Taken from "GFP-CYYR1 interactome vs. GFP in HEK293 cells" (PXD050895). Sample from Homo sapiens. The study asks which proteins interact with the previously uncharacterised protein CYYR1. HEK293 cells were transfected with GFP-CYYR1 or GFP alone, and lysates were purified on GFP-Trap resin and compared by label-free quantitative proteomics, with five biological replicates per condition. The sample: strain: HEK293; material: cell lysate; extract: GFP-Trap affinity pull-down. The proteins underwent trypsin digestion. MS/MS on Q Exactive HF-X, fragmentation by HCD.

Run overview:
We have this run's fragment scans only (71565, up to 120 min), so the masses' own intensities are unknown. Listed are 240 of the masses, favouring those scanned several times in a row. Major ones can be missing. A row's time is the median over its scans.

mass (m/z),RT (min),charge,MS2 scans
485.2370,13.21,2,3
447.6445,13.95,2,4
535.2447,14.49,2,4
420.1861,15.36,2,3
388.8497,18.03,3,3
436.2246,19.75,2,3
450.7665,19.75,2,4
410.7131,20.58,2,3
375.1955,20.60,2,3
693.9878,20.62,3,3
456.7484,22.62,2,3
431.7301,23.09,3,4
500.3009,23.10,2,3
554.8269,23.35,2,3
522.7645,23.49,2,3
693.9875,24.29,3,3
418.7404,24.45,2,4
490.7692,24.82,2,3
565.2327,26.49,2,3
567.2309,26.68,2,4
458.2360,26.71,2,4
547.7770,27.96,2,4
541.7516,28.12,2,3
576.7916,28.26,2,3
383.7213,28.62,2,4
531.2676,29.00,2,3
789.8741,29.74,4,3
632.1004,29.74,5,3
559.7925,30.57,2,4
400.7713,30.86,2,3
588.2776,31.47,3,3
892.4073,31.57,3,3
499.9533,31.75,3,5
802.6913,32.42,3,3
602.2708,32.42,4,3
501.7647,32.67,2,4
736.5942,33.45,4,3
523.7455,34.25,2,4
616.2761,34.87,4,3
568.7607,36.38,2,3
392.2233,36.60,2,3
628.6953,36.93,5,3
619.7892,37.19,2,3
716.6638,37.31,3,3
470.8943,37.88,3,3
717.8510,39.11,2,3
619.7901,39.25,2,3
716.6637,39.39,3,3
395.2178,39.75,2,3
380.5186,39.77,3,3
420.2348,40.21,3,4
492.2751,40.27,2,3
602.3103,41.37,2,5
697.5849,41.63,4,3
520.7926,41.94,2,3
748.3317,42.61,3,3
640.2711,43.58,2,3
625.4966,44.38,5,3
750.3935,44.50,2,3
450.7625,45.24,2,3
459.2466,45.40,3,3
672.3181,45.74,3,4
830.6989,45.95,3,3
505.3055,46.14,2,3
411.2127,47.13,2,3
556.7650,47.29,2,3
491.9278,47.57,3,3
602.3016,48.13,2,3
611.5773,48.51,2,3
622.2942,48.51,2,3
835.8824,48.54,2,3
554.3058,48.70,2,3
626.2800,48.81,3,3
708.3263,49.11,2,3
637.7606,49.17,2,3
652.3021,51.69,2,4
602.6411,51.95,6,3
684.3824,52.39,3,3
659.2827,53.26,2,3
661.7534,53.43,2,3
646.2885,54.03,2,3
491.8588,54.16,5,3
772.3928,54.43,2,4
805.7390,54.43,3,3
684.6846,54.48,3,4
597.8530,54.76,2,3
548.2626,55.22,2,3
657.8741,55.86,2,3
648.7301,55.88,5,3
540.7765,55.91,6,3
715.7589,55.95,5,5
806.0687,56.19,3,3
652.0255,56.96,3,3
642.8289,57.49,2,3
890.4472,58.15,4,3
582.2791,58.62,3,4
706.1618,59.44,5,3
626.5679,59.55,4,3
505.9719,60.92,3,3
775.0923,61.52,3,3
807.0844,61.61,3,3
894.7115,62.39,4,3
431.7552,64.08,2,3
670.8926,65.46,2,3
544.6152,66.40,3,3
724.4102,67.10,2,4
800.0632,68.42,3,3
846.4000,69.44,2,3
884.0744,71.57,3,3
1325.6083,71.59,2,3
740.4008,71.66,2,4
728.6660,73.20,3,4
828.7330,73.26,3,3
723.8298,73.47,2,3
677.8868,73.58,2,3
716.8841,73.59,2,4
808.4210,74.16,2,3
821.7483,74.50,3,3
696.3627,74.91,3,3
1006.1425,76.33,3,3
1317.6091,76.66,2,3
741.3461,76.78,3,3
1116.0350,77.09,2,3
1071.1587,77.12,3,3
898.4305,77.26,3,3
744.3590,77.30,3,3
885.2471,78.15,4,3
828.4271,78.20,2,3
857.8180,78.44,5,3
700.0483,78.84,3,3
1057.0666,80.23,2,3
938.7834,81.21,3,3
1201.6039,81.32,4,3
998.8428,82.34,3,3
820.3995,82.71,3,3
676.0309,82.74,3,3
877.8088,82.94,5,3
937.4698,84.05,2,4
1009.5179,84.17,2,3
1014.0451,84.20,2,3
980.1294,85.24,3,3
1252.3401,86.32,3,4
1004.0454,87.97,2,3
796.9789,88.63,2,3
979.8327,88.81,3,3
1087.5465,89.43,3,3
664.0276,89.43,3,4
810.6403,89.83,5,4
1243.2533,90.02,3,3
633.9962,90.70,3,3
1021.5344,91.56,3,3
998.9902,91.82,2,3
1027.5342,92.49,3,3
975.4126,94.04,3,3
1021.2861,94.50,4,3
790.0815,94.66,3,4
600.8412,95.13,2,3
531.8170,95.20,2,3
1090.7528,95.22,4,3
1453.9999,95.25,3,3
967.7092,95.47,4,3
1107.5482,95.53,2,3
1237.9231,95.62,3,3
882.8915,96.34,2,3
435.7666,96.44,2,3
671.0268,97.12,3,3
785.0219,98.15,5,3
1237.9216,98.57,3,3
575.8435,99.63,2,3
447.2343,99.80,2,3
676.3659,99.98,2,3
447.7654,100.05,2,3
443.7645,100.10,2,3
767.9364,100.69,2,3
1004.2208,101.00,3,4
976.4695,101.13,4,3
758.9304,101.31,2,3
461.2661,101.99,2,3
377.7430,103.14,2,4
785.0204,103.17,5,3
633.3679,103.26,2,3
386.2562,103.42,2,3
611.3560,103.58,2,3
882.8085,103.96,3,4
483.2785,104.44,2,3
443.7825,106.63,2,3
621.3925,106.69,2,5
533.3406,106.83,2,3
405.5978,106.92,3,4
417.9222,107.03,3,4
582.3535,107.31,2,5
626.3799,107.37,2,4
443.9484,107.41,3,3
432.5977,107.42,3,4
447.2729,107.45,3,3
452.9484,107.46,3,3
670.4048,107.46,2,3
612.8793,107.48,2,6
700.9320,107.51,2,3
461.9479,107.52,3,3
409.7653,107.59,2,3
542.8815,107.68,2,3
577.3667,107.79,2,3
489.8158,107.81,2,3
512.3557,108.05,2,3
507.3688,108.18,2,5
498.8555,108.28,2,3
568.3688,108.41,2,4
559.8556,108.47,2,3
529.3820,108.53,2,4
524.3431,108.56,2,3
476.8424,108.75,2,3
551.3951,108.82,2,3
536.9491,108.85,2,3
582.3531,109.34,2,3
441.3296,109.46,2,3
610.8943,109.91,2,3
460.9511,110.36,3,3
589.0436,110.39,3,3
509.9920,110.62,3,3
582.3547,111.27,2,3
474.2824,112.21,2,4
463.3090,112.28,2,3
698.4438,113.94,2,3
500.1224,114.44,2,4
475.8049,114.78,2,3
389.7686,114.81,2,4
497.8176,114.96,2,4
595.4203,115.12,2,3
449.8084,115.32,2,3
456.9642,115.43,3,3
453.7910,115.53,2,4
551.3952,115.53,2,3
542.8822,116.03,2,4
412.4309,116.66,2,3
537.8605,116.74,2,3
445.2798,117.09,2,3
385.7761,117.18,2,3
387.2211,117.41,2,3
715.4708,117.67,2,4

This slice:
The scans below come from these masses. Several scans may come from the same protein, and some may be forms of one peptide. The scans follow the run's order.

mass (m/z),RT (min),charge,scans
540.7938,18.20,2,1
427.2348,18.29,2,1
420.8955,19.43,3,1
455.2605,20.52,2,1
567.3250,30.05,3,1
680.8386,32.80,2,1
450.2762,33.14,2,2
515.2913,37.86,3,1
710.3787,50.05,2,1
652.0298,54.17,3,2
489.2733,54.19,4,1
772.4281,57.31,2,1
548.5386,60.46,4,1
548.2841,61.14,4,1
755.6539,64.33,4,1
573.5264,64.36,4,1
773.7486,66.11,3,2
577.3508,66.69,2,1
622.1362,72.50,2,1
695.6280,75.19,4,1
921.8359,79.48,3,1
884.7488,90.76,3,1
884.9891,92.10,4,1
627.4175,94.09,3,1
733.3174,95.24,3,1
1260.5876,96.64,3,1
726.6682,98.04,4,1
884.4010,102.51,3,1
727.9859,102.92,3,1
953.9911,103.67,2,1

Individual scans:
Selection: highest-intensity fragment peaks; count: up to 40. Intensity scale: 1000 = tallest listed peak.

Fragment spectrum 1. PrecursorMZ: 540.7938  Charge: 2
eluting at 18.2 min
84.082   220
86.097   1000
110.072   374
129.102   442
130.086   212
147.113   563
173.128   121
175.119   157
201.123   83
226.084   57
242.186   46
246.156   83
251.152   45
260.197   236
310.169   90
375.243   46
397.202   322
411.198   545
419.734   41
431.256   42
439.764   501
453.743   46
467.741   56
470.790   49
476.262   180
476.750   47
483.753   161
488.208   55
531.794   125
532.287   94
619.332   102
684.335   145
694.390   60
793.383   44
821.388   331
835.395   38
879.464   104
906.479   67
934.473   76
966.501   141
Peptide: SDERPVHIK (secure, 99%)
Source protein: E3 ubiquitin-protein ligase TRIM33 (TRIM33, Q9UPN9)
Ions assigned:
immonium K-NH3	84.08
immonium L/I	86.10
immonium H	110.07
y1-H2O	129.10
y1-NH3	130.09
y1	147.11
y2-H2O	242.19
internal-HI	251.15
y2	260.20
y6^2	375.24
b7^2	411.20
y7^2	439.76
b8^2	467.74
b4	488.21
b6	684.34
b7	821.39
a8	906.48
b8	934.47

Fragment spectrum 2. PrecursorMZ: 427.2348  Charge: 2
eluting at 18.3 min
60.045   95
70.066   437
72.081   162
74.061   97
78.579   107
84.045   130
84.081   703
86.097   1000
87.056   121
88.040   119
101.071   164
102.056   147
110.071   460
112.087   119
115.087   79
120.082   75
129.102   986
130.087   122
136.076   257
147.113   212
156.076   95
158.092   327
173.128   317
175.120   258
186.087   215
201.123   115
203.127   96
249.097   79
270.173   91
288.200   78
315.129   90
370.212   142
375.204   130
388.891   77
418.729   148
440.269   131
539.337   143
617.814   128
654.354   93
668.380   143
Peptide: NAEVHRK (secure, 98%)
Source protein: Large ribosomal subunit protein uL18 (RPL5, P46777)
Ions assigned:
immonium V	72.08
immonium E-H2O	84.05
immonium K-NH3	84.08
a1	87.06
immonium E	102.06
immonium H	110.07
immonium R-NH3	112.09
y1-H2O	129.10
y1-NH3	130.09
y1	147.11
a2	158.09
b2	186.09
y4^2	270.17
b3	315.13
y6^2	370.21
y3	440.27
y4	539.34
y5	668.38

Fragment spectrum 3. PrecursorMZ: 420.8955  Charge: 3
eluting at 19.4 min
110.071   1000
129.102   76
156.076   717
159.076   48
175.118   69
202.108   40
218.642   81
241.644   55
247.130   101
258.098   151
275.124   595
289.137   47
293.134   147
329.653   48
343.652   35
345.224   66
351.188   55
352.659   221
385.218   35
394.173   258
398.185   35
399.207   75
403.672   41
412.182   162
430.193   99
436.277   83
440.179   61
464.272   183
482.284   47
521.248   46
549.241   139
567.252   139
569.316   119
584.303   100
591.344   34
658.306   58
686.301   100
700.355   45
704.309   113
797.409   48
Peptide: RHGIPMSHVAR (secure, 99%)
Source protein: Low molecular weight phosphotyrosine protein phosphatase (ACP1, P24666)
Ions assigned:
immonium H	110.07
y1	175.12
y4^2	241.64
y3	345.22
b3	351.19
y7^2	399.21
a4	436.28
b4	464.27
y4	482.28
y5	569.32
y6	700.36
y7	797.41

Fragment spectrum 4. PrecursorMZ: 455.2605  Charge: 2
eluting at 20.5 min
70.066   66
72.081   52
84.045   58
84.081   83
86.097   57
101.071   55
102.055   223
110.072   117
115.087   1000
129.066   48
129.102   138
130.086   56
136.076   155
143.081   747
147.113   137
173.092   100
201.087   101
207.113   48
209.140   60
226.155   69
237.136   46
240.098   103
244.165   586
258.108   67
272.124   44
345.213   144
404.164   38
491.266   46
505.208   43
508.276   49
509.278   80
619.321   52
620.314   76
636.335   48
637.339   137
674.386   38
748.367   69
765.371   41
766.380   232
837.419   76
Peptide: HVANIVEK (probable, 90%)
Source protein: Tripartite motif-containing protein 5 (TRIM5, Q9C035)
Ions assigned:
immonium V	72.08
immonium E-H2O	84.05
immonium K-NH3	84.08
immonium L/I	86.10
immonium E	102.06
immonium H	110.07
y1-H2O	129.10
y1-NH3	130.09
y1	147.11
a2	209.14
b2	237.14
Likely interfering peptide: AAEQYTPK [z=2] - b2 143.08, y2 244.17, b3 272.12, y3 345.21, y4 508.28, y5 636.34

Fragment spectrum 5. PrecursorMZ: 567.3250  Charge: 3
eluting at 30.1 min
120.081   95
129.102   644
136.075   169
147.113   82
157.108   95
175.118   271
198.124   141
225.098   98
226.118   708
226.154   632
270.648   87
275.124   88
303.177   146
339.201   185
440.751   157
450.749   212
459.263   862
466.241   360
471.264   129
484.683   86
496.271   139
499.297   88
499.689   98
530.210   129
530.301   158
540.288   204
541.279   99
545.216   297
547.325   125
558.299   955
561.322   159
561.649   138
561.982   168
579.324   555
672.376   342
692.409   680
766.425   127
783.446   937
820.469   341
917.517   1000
Peptide: RQVSSPKPQIIYGAR (secure, 99%)
Source protein: Tripartite motif-containing protein 5 (TRIM5, Q9C035)
Ions assigned:
immonium Y	136.08
y1-H2O	157.11
y1	175.12
internal-PQ-CO	198.12
internal-PQ	226.12
internal-PK	226.15
b5-H2O^2	270.65
y3	303.18
internal-PQI	339.20
b8^2	440.75
y8-NH3^2	450.75
y8^2	459.26
y4	466.24
b4	471.26
b9-NH3^2	496.27
a5	530.30
b5-H2O	540.29
b5	558.30
b10^2	561.32
prec-NH3^3	561.65
prec-NH3^3+i	561.98
y5	579.32
y6	692.41
b7-NH3	766.43
b7	783.45
y7	820.47
y8	917.52

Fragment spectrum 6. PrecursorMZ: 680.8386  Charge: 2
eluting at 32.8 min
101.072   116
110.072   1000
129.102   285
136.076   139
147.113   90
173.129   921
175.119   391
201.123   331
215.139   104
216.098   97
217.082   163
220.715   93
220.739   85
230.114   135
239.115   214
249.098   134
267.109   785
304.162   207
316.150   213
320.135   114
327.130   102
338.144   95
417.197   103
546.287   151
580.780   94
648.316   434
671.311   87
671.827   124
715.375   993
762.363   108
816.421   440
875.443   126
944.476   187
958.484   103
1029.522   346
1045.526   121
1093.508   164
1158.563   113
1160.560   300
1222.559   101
Peptide: SIDTQTPSVQER (secure, 99%)
Source protein: Glucocorticoid-induced transcript 1 protein (GLCCI1, Q86VQ1)
Ions assigned:
immonium Q	101.07
a2	173.13
y1	175.12
b2	201.12
internal-DT	217.08
internal-TQ	230.11
y2	304.16
b3	316.15
b4	417.20
y10^2	580.78
prec-H2O^2	671.83
y6	715.38
y7	816.42
y8	944.48
y9	1045.53
y10	1160.56
Likely interfering peptide: HEAM(ox)ITDLEER [z=2] - b2 267.11, b3 338.14, y4 546.29, y6 762.36, y7 875.44, y10 1222.56

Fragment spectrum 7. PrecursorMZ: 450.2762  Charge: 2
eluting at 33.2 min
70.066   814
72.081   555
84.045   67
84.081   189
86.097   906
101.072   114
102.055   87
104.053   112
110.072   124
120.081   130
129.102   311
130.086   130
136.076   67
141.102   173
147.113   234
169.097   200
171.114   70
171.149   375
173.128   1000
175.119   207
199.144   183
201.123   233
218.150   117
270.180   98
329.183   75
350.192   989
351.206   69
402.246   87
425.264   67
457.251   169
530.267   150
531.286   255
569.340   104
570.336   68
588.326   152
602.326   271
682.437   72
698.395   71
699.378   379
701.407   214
Peptide: VVIYHLR (probable, 95%)
Source protein: Nuclear receptor 2C2-associated protein (NR2C2AP, Q86WQ0)
Ions assigned:
immonium V	72.08
immonium L/I	86.10
immonium H	110.07
immonium Y	136.08
a2	171.15
y1	175.12
b2	199.14
y5^2	351.21
y3	425.26
y4	588.33
y5	701.41

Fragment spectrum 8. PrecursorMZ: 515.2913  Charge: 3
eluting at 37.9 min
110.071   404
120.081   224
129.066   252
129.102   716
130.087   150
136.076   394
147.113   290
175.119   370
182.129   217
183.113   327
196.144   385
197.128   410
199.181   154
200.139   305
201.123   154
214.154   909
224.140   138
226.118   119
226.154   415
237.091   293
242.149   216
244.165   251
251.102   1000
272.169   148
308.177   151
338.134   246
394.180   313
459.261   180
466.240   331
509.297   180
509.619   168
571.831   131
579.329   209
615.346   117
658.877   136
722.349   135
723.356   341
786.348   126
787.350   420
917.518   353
Relative to scan 5, the neutral mass is about 156.10 Da lighter. Shared peaks include scan 5's y1, y4, y5, y8 and y8^2.
Peptide: QVSSPKPQIIYGAR (secure, 99%)
Source protein: Tripartite motif-containing protein 5 (TRIM5, Q9C035)
Ions assigned:
immonium Y	136.08
y1	175.12
a2	200.14
y8^2	459.26
y4	466.24
prec-H2O^3	509.30
prec-NH3^3	509.62
y10^2	571.83
y5	579.33
y11^2	615.35
y12^2	658.88
y8	917.52

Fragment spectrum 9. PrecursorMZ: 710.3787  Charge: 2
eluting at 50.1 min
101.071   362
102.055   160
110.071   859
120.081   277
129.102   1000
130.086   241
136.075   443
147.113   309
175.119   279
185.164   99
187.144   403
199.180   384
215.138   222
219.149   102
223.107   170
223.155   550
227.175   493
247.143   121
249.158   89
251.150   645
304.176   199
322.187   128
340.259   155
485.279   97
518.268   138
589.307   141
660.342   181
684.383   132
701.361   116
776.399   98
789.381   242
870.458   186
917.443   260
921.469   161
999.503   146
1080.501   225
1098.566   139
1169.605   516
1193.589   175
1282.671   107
Peptide: HLAVEWGPQNIR (secure, 99%)
Source protein: Peroxisomal 2,4-dienoyl-CoA reductase [(3E)-enoyl-CoA-producing] (DECR2, Q9NUI1)
Ions assigned:
immonium Q	101.07
immonium E	102.06
immonium H	110.07
y1	175.12
a2	223.16
b2	251.15
b3-H2O	304.18
b3	322.19
y6	684.38
y7	870.46
y8	999.50
y9	1098.57
y10	1169.61

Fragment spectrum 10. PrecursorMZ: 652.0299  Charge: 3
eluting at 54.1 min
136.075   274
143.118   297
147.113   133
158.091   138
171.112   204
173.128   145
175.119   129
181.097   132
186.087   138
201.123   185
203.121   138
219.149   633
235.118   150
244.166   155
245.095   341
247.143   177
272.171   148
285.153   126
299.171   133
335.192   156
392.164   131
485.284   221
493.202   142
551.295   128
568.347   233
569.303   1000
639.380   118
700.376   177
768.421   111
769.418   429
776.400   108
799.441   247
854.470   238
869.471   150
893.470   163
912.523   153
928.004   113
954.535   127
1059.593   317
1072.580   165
Peptide: VFGALKGAVDGGLSIPHSTK (probable, 90%)
Source protein: Large ribosomal subunit protein uL18 (RPL5, P46777)
Ions assigned:
y1	147.11
a2	219.15
b2	247.14
y5^2	285.15
y3	335.19
y5-H2O	551.30
y5	569.30
y7	769.42
y18^2	854.47
y19^2	928.00
b12	1072.58
Likely interfering peptide: PM(ox)FIVNTNVPR [z=2] - y1 175.12, b2 245.10, y2 272.17, b3 392.16, y4 485.28, y6 700.38, y7 799.44, y8 912.52, y9 1059.59

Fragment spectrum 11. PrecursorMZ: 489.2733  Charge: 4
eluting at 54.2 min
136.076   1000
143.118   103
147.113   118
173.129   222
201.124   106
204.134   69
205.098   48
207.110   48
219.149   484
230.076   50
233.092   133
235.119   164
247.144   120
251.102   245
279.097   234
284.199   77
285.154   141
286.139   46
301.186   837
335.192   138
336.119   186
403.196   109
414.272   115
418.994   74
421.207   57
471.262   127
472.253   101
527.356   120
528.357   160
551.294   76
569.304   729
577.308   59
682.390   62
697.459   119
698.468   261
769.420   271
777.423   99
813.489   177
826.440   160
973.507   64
Same neutral mass as scan 10, in a different charge state and at about the same time. The peaks in common include scan 10's b2, y1, y3, y5, y5^2 and y7.
Peptide: VFGALKGAVDGGLSIPHSTK (probable, 90%)
Source protein: Large ribosomal subunit protein uL18 (RPL5, P46777)
Ions assigned:
y1	147.11
a2	219.15
internal-DGG	230.08
b2	247.14
y5^2	285.15
internal-AVD	286.14
y3	335.19
b10-NH3^2	471.26
y4	472.25
y5-H2O	551.29
y5	569.30
y6	682.39
y7	769.42
Likely interfering peptide: YDGIILPGK [z=2] - y2 204.13, b2 279.10, y3 301.19, b3 336.12, y4 414.27, y5 527.36, y7 697.46

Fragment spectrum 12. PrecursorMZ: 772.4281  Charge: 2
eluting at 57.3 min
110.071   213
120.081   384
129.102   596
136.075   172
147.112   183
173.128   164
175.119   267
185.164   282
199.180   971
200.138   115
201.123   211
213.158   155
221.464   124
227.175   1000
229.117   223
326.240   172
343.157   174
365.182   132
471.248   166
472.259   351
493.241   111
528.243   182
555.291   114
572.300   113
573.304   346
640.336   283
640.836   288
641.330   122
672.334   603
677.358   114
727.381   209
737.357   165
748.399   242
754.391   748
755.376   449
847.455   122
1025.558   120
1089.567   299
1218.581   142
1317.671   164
Peptide: IIVEGGGAVAALQAM(ox)K (secure, 99%)
Source protein: Armadillo repeat-containing protein 6 (ARMC6, Q6NXE6)
Ions assigned:
y1-H2O	129.10
y1	147.11
a2	199.18
b2	227.18
b3	326.24
internal-VEGG	343.16
y3	365.18
y4	493.24
y6	677.36
y7	748.40
y8	847.46
y12	1089.57
y14	1317.67

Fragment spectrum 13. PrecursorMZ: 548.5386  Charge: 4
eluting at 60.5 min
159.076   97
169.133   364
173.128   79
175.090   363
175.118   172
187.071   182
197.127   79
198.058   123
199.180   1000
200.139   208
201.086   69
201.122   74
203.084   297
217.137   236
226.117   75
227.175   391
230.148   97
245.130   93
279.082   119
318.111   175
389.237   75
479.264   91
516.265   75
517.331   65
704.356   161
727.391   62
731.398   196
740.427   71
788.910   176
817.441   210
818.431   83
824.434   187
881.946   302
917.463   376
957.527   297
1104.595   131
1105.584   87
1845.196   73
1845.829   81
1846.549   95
Peptide: ILMADADGATKFPDVEKLEK (secure, 99%)
Source protein: Dolichyl-phosphate beta-glucosyltransferase (ALG5, Q9Y673)
Ions assigned:
internal-AD-CO	159.08
internal-MA-CO	175.09
internal-AD	187.07
a2	199.18
internal-MA	203.08
internal-LM-CO	217.14
b2	227.18
internal-TK	230.15
internal-LM	245.13
internal-MAD	318.11
y3	389.24
y8^2	479.26
y4	517.33
y13^2	731.40
y14^2	788.91
y15^2	824.43
y16^2	881.95
y17^2	917.46
y8	957.53
y9	1104.60

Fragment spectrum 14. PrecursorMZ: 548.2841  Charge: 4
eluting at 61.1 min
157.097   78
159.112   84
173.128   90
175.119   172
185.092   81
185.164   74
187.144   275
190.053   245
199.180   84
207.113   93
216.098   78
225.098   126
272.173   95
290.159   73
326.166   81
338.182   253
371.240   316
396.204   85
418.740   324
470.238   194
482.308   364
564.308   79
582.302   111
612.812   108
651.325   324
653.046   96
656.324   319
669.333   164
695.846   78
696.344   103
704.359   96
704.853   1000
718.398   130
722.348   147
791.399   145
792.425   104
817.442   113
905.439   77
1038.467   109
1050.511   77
Peptide: HSLPFSLPSQMEPRPDVPR (secure, 99%)
Source protein: E3 ubiquitin-protein ligase CBL (CBL, P22681)
Ions assigned:
internal-PS-CO	157.10
y1	175.12
internal-PS	185.09
internal-SQ	216.10
b2	225.10
y2	272.17
b6-H2O^2	326.17
b3	338.18
y3	371.24
y7^2	418.74
y12^3	470.24
b5	582.30
y10^2	612.81
b6-H2O	651.33
y11^2	656.32
b6	669.33
y12-H2O^2	695.85
y12-NH3^2	696.34
y12^2	704.85

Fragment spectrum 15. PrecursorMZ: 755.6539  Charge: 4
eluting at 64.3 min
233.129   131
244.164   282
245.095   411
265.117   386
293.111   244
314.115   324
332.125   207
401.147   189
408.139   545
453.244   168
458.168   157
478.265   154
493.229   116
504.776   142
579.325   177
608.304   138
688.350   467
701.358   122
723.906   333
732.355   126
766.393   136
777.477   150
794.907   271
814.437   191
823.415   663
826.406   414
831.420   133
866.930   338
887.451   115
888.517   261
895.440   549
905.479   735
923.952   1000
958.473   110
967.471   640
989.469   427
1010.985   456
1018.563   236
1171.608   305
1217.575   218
Peptide: LSTDQRLPPYPYSSPSLVLPTQPHTPK (probable, 90%)
Source protein: CREB-regulated transcription coactivator 2 (CRTC2, Q53ET0)
Ions assigned:
y4-NH3^2	233.13
y2	244.16
y8^2	453.24
b9^2	504.78
y5	579.33
b6	701.36
b7	814.44
b16^2	895.44
y8	905.48
y9	1018.56
b10	1171.61

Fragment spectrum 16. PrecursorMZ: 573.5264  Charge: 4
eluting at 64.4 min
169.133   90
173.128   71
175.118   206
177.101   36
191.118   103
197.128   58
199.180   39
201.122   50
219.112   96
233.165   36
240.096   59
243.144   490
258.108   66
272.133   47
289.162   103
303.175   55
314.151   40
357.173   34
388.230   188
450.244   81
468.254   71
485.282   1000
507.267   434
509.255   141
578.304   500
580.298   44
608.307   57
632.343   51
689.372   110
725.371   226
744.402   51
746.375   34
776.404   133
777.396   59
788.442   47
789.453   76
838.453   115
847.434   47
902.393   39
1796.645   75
Peptide: no peptide assigned

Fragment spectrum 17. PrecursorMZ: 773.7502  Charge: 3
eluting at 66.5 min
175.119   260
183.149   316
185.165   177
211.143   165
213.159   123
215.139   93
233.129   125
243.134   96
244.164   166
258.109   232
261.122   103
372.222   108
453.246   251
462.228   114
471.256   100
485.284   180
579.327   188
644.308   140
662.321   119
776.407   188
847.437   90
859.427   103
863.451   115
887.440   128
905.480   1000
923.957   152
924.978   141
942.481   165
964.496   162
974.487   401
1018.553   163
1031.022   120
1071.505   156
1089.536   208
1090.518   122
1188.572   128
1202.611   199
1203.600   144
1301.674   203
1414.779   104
Relative to scan 15, the neutral mass is about 700.36 Da lighter. The peaks in common include that scan's y2, y5, y8, y8^2 and y9. Moved by the same mass: scan 15's b10 to 471.26 (b4 here).
Peptide: LPPYPYSSPSLVLPTQPHTPK (probable, 90%)
Source protein: CREB-regulated transcription coactivator 2 (CRTC2, Q53ET0)
Ions assigned:
a2	183.15
internal-LV-CO	185.17
b2	211.14
internal-LV	213.16
y4-NH3^2	233.13
y2	244.16
internal-PY	261.12
y8^2	453.25
b4	471.26
y5	579.33
internal-PTQPHT	662.32
b8-H2O	887.44
y8	905.48
y17^2	924.98
y9	1018.55
b10-H2O	1071.51
b10	1089.54
b11	1202.61
b12	1301.67
b13	1414.78

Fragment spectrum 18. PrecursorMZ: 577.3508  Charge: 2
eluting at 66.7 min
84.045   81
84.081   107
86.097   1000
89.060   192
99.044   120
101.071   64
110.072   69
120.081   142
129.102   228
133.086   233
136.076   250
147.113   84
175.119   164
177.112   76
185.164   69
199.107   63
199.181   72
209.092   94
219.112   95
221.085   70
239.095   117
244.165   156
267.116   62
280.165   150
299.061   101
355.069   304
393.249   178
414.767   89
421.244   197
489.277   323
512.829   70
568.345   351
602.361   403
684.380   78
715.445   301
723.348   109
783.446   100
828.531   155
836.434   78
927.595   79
Peptide: EPVLLLGKER (secure, 99%)
Source protein: Small ribosomal subunit protein uS9 (RPS16, P62249)
Ions assigned:
immonium E-H2O	84.05
immonium K-NH3	84.08
immonium L/I	86.10
y1	175.12
a2	199.11
b2-H2O	209.09
y7^2	414.77
b4-H2O	421.24
y4	489.28
y9^2	512.83
prec-H2O^2	568.35
y5	602.36
y6	715.45
y7	828.53
y8	927.60

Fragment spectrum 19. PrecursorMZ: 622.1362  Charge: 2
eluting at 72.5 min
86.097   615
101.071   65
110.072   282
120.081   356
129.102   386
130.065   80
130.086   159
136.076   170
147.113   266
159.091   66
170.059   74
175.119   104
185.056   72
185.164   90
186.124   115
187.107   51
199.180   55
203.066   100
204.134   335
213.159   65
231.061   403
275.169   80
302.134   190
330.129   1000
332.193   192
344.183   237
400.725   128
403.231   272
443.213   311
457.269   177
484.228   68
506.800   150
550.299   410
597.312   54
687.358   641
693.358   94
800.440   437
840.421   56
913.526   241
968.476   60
Peptide: no reliable match

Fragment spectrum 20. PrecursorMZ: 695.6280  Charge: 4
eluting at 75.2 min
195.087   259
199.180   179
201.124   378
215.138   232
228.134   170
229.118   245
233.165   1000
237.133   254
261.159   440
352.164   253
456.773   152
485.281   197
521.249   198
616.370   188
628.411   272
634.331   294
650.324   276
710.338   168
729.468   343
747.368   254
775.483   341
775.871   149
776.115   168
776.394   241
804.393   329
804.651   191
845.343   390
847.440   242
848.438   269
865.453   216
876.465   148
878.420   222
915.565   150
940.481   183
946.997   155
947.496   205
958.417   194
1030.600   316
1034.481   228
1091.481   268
Peptide: NLVAHGQAFSKPILDLGAEALIM(ox)QAR (uncertain, 60%)
Source protein: Armadillo repeat-containing protein 6 (ARMC6, Q6NXE6), if the peptide is right
Ions assigned:
b2	228.13
y4	521.25
y5	634.33
y8	947.50

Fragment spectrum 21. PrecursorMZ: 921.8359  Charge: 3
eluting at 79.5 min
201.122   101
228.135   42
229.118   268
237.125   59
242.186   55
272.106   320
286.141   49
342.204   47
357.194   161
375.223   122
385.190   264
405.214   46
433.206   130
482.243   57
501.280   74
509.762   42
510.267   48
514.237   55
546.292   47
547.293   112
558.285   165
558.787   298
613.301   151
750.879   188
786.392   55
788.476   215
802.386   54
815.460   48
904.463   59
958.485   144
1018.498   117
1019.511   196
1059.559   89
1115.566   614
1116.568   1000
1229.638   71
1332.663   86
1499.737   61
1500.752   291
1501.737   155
Peptide: NLVAHGQAFSKPILDLGAEALIMQAR (uncertain, 60%)
Source protein: Armadillo repeat-containing protein 6 (ARMC6, Q6NXE6), if the peptide is right
Ions assigned:
b2	228.14
y3-NH3	357.19
y10	1059.56

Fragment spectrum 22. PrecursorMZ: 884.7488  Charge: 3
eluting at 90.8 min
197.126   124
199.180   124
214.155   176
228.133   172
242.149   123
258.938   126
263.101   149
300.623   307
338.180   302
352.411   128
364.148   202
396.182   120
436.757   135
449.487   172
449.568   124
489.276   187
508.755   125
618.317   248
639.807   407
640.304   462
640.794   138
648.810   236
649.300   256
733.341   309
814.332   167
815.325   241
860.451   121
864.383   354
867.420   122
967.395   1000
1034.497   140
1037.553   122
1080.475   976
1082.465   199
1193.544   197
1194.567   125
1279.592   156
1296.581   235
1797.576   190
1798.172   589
Peptide: QITKEDFATFDYILCMDESNLR (probable, 90%)
Source protein: Low molecular weight phosphotyrosine protein phosphatase (ACP1, P24666)
Ions assigned:
a2	214.16
internal-NL	228.13
b2	242.15
internal-DF	263.10
internal-TFD	364.15
y4	489.28
b9-H2O^2	508.76
y5	618.32
b11-H2O^2	639.81
b11-NH3^2	640.30
b11^2	648.81
y6	733.34
y7	864.38
y8	967.40
b9	1034.50
y9	1080.48
b18^2	1082.47
y10	1193.54
b11-NH3	1279.59
b11	1296.58

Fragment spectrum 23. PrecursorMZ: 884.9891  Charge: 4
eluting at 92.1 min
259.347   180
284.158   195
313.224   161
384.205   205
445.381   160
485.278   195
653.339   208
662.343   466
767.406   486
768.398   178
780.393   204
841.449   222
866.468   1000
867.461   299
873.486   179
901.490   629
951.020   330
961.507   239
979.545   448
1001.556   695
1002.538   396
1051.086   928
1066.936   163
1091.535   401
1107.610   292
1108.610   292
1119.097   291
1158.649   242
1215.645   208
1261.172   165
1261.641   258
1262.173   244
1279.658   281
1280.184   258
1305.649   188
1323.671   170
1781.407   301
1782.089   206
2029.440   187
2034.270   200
Peptide: DLRAPDVVIGADTIVTVGGLILEKPVDKQDAYR (probable, 90%)
Source protein: Probable bifunctional dTTP/UTP pyrophosphatase/methyltransferase protein (ASMTL, O95671)
Ions assigned:
b7^2	384.21
b13-H2O^2	653.34
b13^2	662.34
b7	767.41
y6	780.39
b8	866.47
y16^2	901.49
y17^2	951.02
b9	979.55
y18^2	1001.56
y19^2	1051.09
y9	1091.54
b11	1107.61
b11+i	1108.61
y22^2	1215.65
b13-H2O	1305.65
b13	1323.67

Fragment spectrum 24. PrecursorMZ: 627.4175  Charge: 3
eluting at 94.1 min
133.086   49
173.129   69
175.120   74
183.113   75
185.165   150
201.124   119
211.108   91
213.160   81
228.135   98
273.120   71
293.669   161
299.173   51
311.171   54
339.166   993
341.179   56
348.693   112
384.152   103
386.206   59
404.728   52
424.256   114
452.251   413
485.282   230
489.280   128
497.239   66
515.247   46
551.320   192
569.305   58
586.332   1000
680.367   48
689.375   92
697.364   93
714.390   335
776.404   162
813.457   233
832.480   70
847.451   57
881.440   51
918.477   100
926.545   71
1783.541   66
Peptide: none found

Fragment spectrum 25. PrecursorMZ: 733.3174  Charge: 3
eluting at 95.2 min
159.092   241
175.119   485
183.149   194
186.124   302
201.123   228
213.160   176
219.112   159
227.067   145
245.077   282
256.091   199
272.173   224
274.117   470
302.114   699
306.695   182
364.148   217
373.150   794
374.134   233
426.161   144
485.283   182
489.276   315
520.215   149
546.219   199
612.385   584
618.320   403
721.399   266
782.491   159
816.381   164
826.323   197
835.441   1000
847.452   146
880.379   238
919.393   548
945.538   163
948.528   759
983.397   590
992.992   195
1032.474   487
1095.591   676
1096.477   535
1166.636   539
Peptide: EDFATFDYILCM(ox)DESNLR (probable, 90%)
Source protein: Low molecular weight phosphotyrosine protein phosphatase (ACP1, P24666)
Ions assigned:
y1	175.12
b2-H2O	227.07
b2	245.08
a3	364.15
b3-H2O	374.13
y4	489.28
b5-H2O	546.22
y5	618.32
y7-CH4SO	816.38
b7	826.32
y7	880.38
y8-CH4SO	919.39
y8	983.40
y9-CH4SO	1032.47
y9	1096.48

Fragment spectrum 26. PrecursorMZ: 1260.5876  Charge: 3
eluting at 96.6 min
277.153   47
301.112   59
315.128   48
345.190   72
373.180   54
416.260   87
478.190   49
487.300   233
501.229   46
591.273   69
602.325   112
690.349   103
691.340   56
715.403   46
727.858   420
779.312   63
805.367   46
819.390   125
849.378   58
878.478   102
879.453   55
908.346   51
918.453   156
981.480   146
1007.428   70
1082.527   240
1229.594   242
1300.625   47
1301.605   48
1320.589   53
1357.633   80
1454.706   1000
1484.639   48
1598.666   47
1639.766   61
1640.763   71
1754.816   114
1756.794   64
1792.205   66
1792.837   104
Peptide: IYEGQVEVTGDEYNVESIDGQPGAFTCYLDAGLAR (secure, 99%)
Source protein: Large ribosomal subunit protein uL18 (RPL5, P46777)
Ions assigned:
b2	277.15
internal-DGQ	301.11
internal-EGQ	315.13
y4	416.26
internal-YEGQ	478.19
y5	487.30
b5	591.27
y6	602.33
b6	690.35
y7	715.40
y14^2	727.86
b7	819.39
y8	878.48
b8	918.45
y9	981.48
y10	1082.53
y11	1229.59
y12	1300.63
b12	1320.59
y13	1357.63
y14	1454.71
y16	1639.77
y16+i	1640.76
y17	1754.82

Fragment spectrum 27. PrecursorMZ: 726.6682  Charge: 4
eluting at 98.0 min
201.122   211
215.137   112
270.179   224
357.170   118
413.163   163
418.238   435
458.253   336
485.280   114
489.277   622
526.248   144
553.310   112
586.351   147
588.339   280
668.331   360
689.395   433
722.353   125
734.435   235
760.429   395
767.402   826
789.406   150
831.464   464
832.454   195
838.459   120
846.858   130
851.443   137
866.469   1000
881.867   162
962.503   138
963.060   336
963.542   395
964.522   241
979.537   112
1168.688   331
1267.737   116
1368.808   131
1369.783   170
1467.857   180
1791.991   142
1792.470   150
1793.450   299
Relative to scan 23, the neutral mass is about 633.28 Da lighter. The peaks in common include scan 23's b7 and b8. Shifted by that mass, divided by the ion's charge: that scan's y9 to 458.25 (y4 here), y19^2 to 734.44 (y14^2 here).
Peptide: DLRAPDVVIGADTIVTVGGLILEKPVDK (probable, 90%)
Source protein: Probable bifunctional dTTP/UTP pyrophosphatase/methyltransferase protein (ASMTL, O95671)
Ions assigned:
a2	201.12
internal-TI	215.14
y4	458.25
b5	553.31
y5	586.35
b6	668.33
y14^2	734.44
b7	767.40
b8	866.47
y19^2	963.06
y11	1168.69
y13	1368.81
y14	1467.86
Likely interfering peptide: GLVSTLQSATEQMAATVAGSVR [z=3] - b3 270.18, y4 418.24, y5 489.28, y7 689.40, y8 760.43, y9 831.46, y10 962.50

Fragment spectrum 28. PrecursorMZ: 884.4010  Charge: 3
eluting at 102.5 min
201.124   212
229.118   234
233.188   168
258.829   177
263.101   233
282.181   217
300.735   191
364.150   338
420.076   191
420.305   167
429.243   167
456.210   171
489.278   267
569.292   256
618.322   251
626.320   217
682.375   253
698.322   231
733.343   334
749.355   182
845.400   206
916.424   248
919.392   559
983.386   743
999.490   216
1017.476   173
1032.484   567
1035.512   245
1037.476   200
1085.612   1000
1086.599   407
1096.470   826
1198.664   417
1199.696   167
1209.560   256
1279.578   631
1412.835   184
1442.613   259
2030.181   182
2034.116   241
Against scan 22, this peptide measures about 1.04 Da lighter. Recurring here: that scan's y4, y5 and y6.
Peptide: (pyro)-QITKEDFATFDYILCM(ox)DESNLR (secure, 99%)
Source protein: Low molecular weight phosphotyrosine protein phosphatase (ACP1, P24666)
Ions assigned:
internal-TFD	364.15
y4	489.28
y5	618.32
b6	698.32
y6	733.34
b7	845.40
b8	916.42
y8-CH4SO	919.39
y8	983.39
b9-H2O	999.49
b9	1017.48
y9	1096.47
y10	1209.56
b11	1279.58
b12	1442.61

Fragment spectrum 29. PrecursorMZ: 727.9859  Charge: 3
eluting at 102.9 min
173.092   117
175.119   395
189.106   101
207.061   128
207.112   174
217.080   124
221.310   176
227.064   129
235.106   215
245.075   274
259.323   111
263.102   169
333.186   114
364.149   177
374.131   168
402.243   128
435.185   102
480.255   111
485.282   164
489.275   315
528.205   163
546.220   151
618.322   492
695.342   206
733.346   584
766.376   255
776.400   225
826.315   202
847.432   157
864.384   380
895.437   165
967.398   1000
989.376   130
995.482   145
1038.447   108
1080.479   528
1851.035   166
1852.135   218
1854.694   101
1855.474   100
Compared with scan 25, this peptide measures about 15.99 Da lighter. Shared peaks include that scan's b2, b7, y1, y4 and y5. Moved by the same mass: that scan's y7 to 864.38, y8 to 967.40, y9 to 1080.48.
Peptide: EDFATFDYILCMDESNLR (secure, 99%)
Source protein: Low molecular weight phosphotyrosine protein phosphatase (ACP1, P24666)
Ions assigned:
internal-AT	173.09
y1	175.12
a2	217.08
b2-H2O	227.06
b2	245.08
internal-DF	263.10
a3	364.15
b3-H2O	374.13
y3	402.24
internal-DFAT	435.19
y4	489.28
b5-H2O	546.22
y5	618.32
y6	733.35
b7	826.32
y7	864.38
y8	967.40
b8	989.38
y9	1080.48
Likely interfering peptide: YAEDIFGELFTQANTFASR [z=3] - b2 235.11, y3 333.19, y4 480.26, y6 695.34, y7 766.38, y9 995.48

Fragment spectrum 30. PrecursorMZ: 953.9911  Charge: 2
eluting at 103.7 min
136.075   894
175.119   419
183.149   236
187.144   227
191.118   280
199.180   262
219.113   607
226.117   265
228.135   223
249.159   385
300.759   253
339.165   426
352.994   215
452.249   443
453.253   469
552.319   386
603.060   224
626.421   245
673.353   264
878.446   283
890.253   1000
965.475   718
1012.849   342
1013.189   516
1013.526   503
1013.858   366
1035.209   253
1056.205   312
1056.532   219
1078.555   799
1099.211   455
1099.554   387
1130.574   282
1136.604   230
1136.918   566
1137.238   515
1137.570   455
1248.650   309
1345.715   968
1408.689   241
Peptide: AFLDNPGILSELCGTLSR isolated at M+1 (probable, 90%)
Source protein: Armadillo repeat-containing protein 6 (ARMC6, Q6NXE6)
Ions assigned:
y1	175.12
a2	191.12
b2	219.11
y13^2	673.35
y8	878.45
y9	965.48
y10	1078.56
y12	1248.65
y13	1345.72

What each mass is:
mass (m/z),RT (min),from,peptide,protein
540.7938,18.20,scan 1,SDERPVHIK,TRIM33
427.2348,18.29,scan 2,NAEVHRK,RPL5
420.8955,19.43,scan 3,RHGIPMSHVAR,ACP1
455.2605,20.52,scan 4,HVANIVEK,TRIM5
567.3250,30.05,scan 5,RQVSSPKPQIIYGAR,TRIM5
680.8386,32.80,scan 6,SIDTQTPSVQER,GLCCI1
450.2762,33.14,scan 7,VVIYHLR,NR2C2AP
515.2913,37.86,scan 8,QVSSPKPQIIYGAR,TRIM5
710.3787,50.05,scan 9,HLAVEWGPQNIR,DECR2
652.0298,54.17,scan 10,VFGALKGAVDGGLSIPHSTK,RPL5
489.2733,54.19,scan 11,VFGALKGAVDGGLSIPHSTK,RPL5
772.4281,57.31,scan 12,IIVEGGGAVAALQAM(ox)K,ARMC6
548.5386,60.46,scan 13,ILMADADGATKFPDVEKLEK,ALG5
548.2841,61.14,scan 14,HSLPFSLPSQMEPRPDVPR,CBL
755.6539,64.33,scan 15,LSTDQRLPPYPYSSPSLVLPTQPHTPK,CRTC2
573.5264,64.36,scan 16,unknown,-
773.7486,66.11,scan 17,LPPYPYSSPSLVLPTQPHTPK,CRTC2
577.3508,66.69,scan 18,EPVLLLGKER,RPS16
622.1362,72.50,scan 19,unknown,-
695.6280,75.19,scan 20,NLVAHGQAFSKPILDLGAEALIM(ox)QAR (uncertain),"ARMC6, if the peptide is right"
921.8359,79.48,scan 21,NLVAHGQAFSKPILDLGAEALIMQAR (uncertain),"ARMC6, if the peptide is right"
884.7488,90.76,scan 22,QITKEDFATFDYILCMDESNLR,ACP1
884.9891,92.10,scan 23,DLRAPDVVIGADTIVTVGGLILEKPVDKQDAYR,ASMTL
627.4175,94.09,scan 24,unknown,-
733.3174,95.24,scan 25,EDFATFDYILCM(ox)DESNLR,ACP1
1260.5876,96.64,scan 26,IYEGQVEVTGDEYNVESIDGQPGAFTCYLDAGLAR,RPL5
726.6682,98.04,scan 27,DLRAPDVVIGADTIVTVGGLILEKPVDK,ASMTL
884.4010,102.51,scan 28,(pyro)-QITKEDFATFDYILCM(ox)DESNLR,ACP1
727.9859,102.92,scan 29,EDFATFDYILCMDESNLR,ACP1
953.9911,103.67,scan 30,AFLDNPGILSELCGTLSR isolated at M+1,ARMC6

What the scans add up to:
- Scans 2, 10, 11 and 26: 3 peptides of Large ribosomal subunit protein uL18 (RPL5, P46777). These scans cover residues 118-152, 159-178 and 191-197 of its 297 residues.
- Scans 3, 22, 25, 28 and 29: 3 peptides of Low molecular weight phosphotyrosine protein phosphatase (ACP1, P24666). These scans cover residues 66-98 of its 158 residues.
- Scans 4, 5 and 8: 3 peptides of Tripartite motif-containing protein 5 (TRIM5, Q9C035). These scans cover residues 72-79 and 318-332 of its 493 residues.
- Scans 12 and 30: 2 peptides of Armadillo repeat-containing protein 6 (ARMC6, Q6NXE6). These scans cover residues 285-302 and 407-422 of its 501 residues. Scans 20 and 21 may belong here too.
- Scans 15 and 17: 2 peptides of CREB-regulated transcription coactivator 2 (CRTC2, Q53ET0). These scans cover residues 477-503 of its 693 residues.
- Scans 23 and 27: 2 peptides of Probable bifunctional dTTP/UTP pyrophosphatase/methyltransferase protein (ASMTL, O95671). These scans cover residues 77-109 of its 621 residues.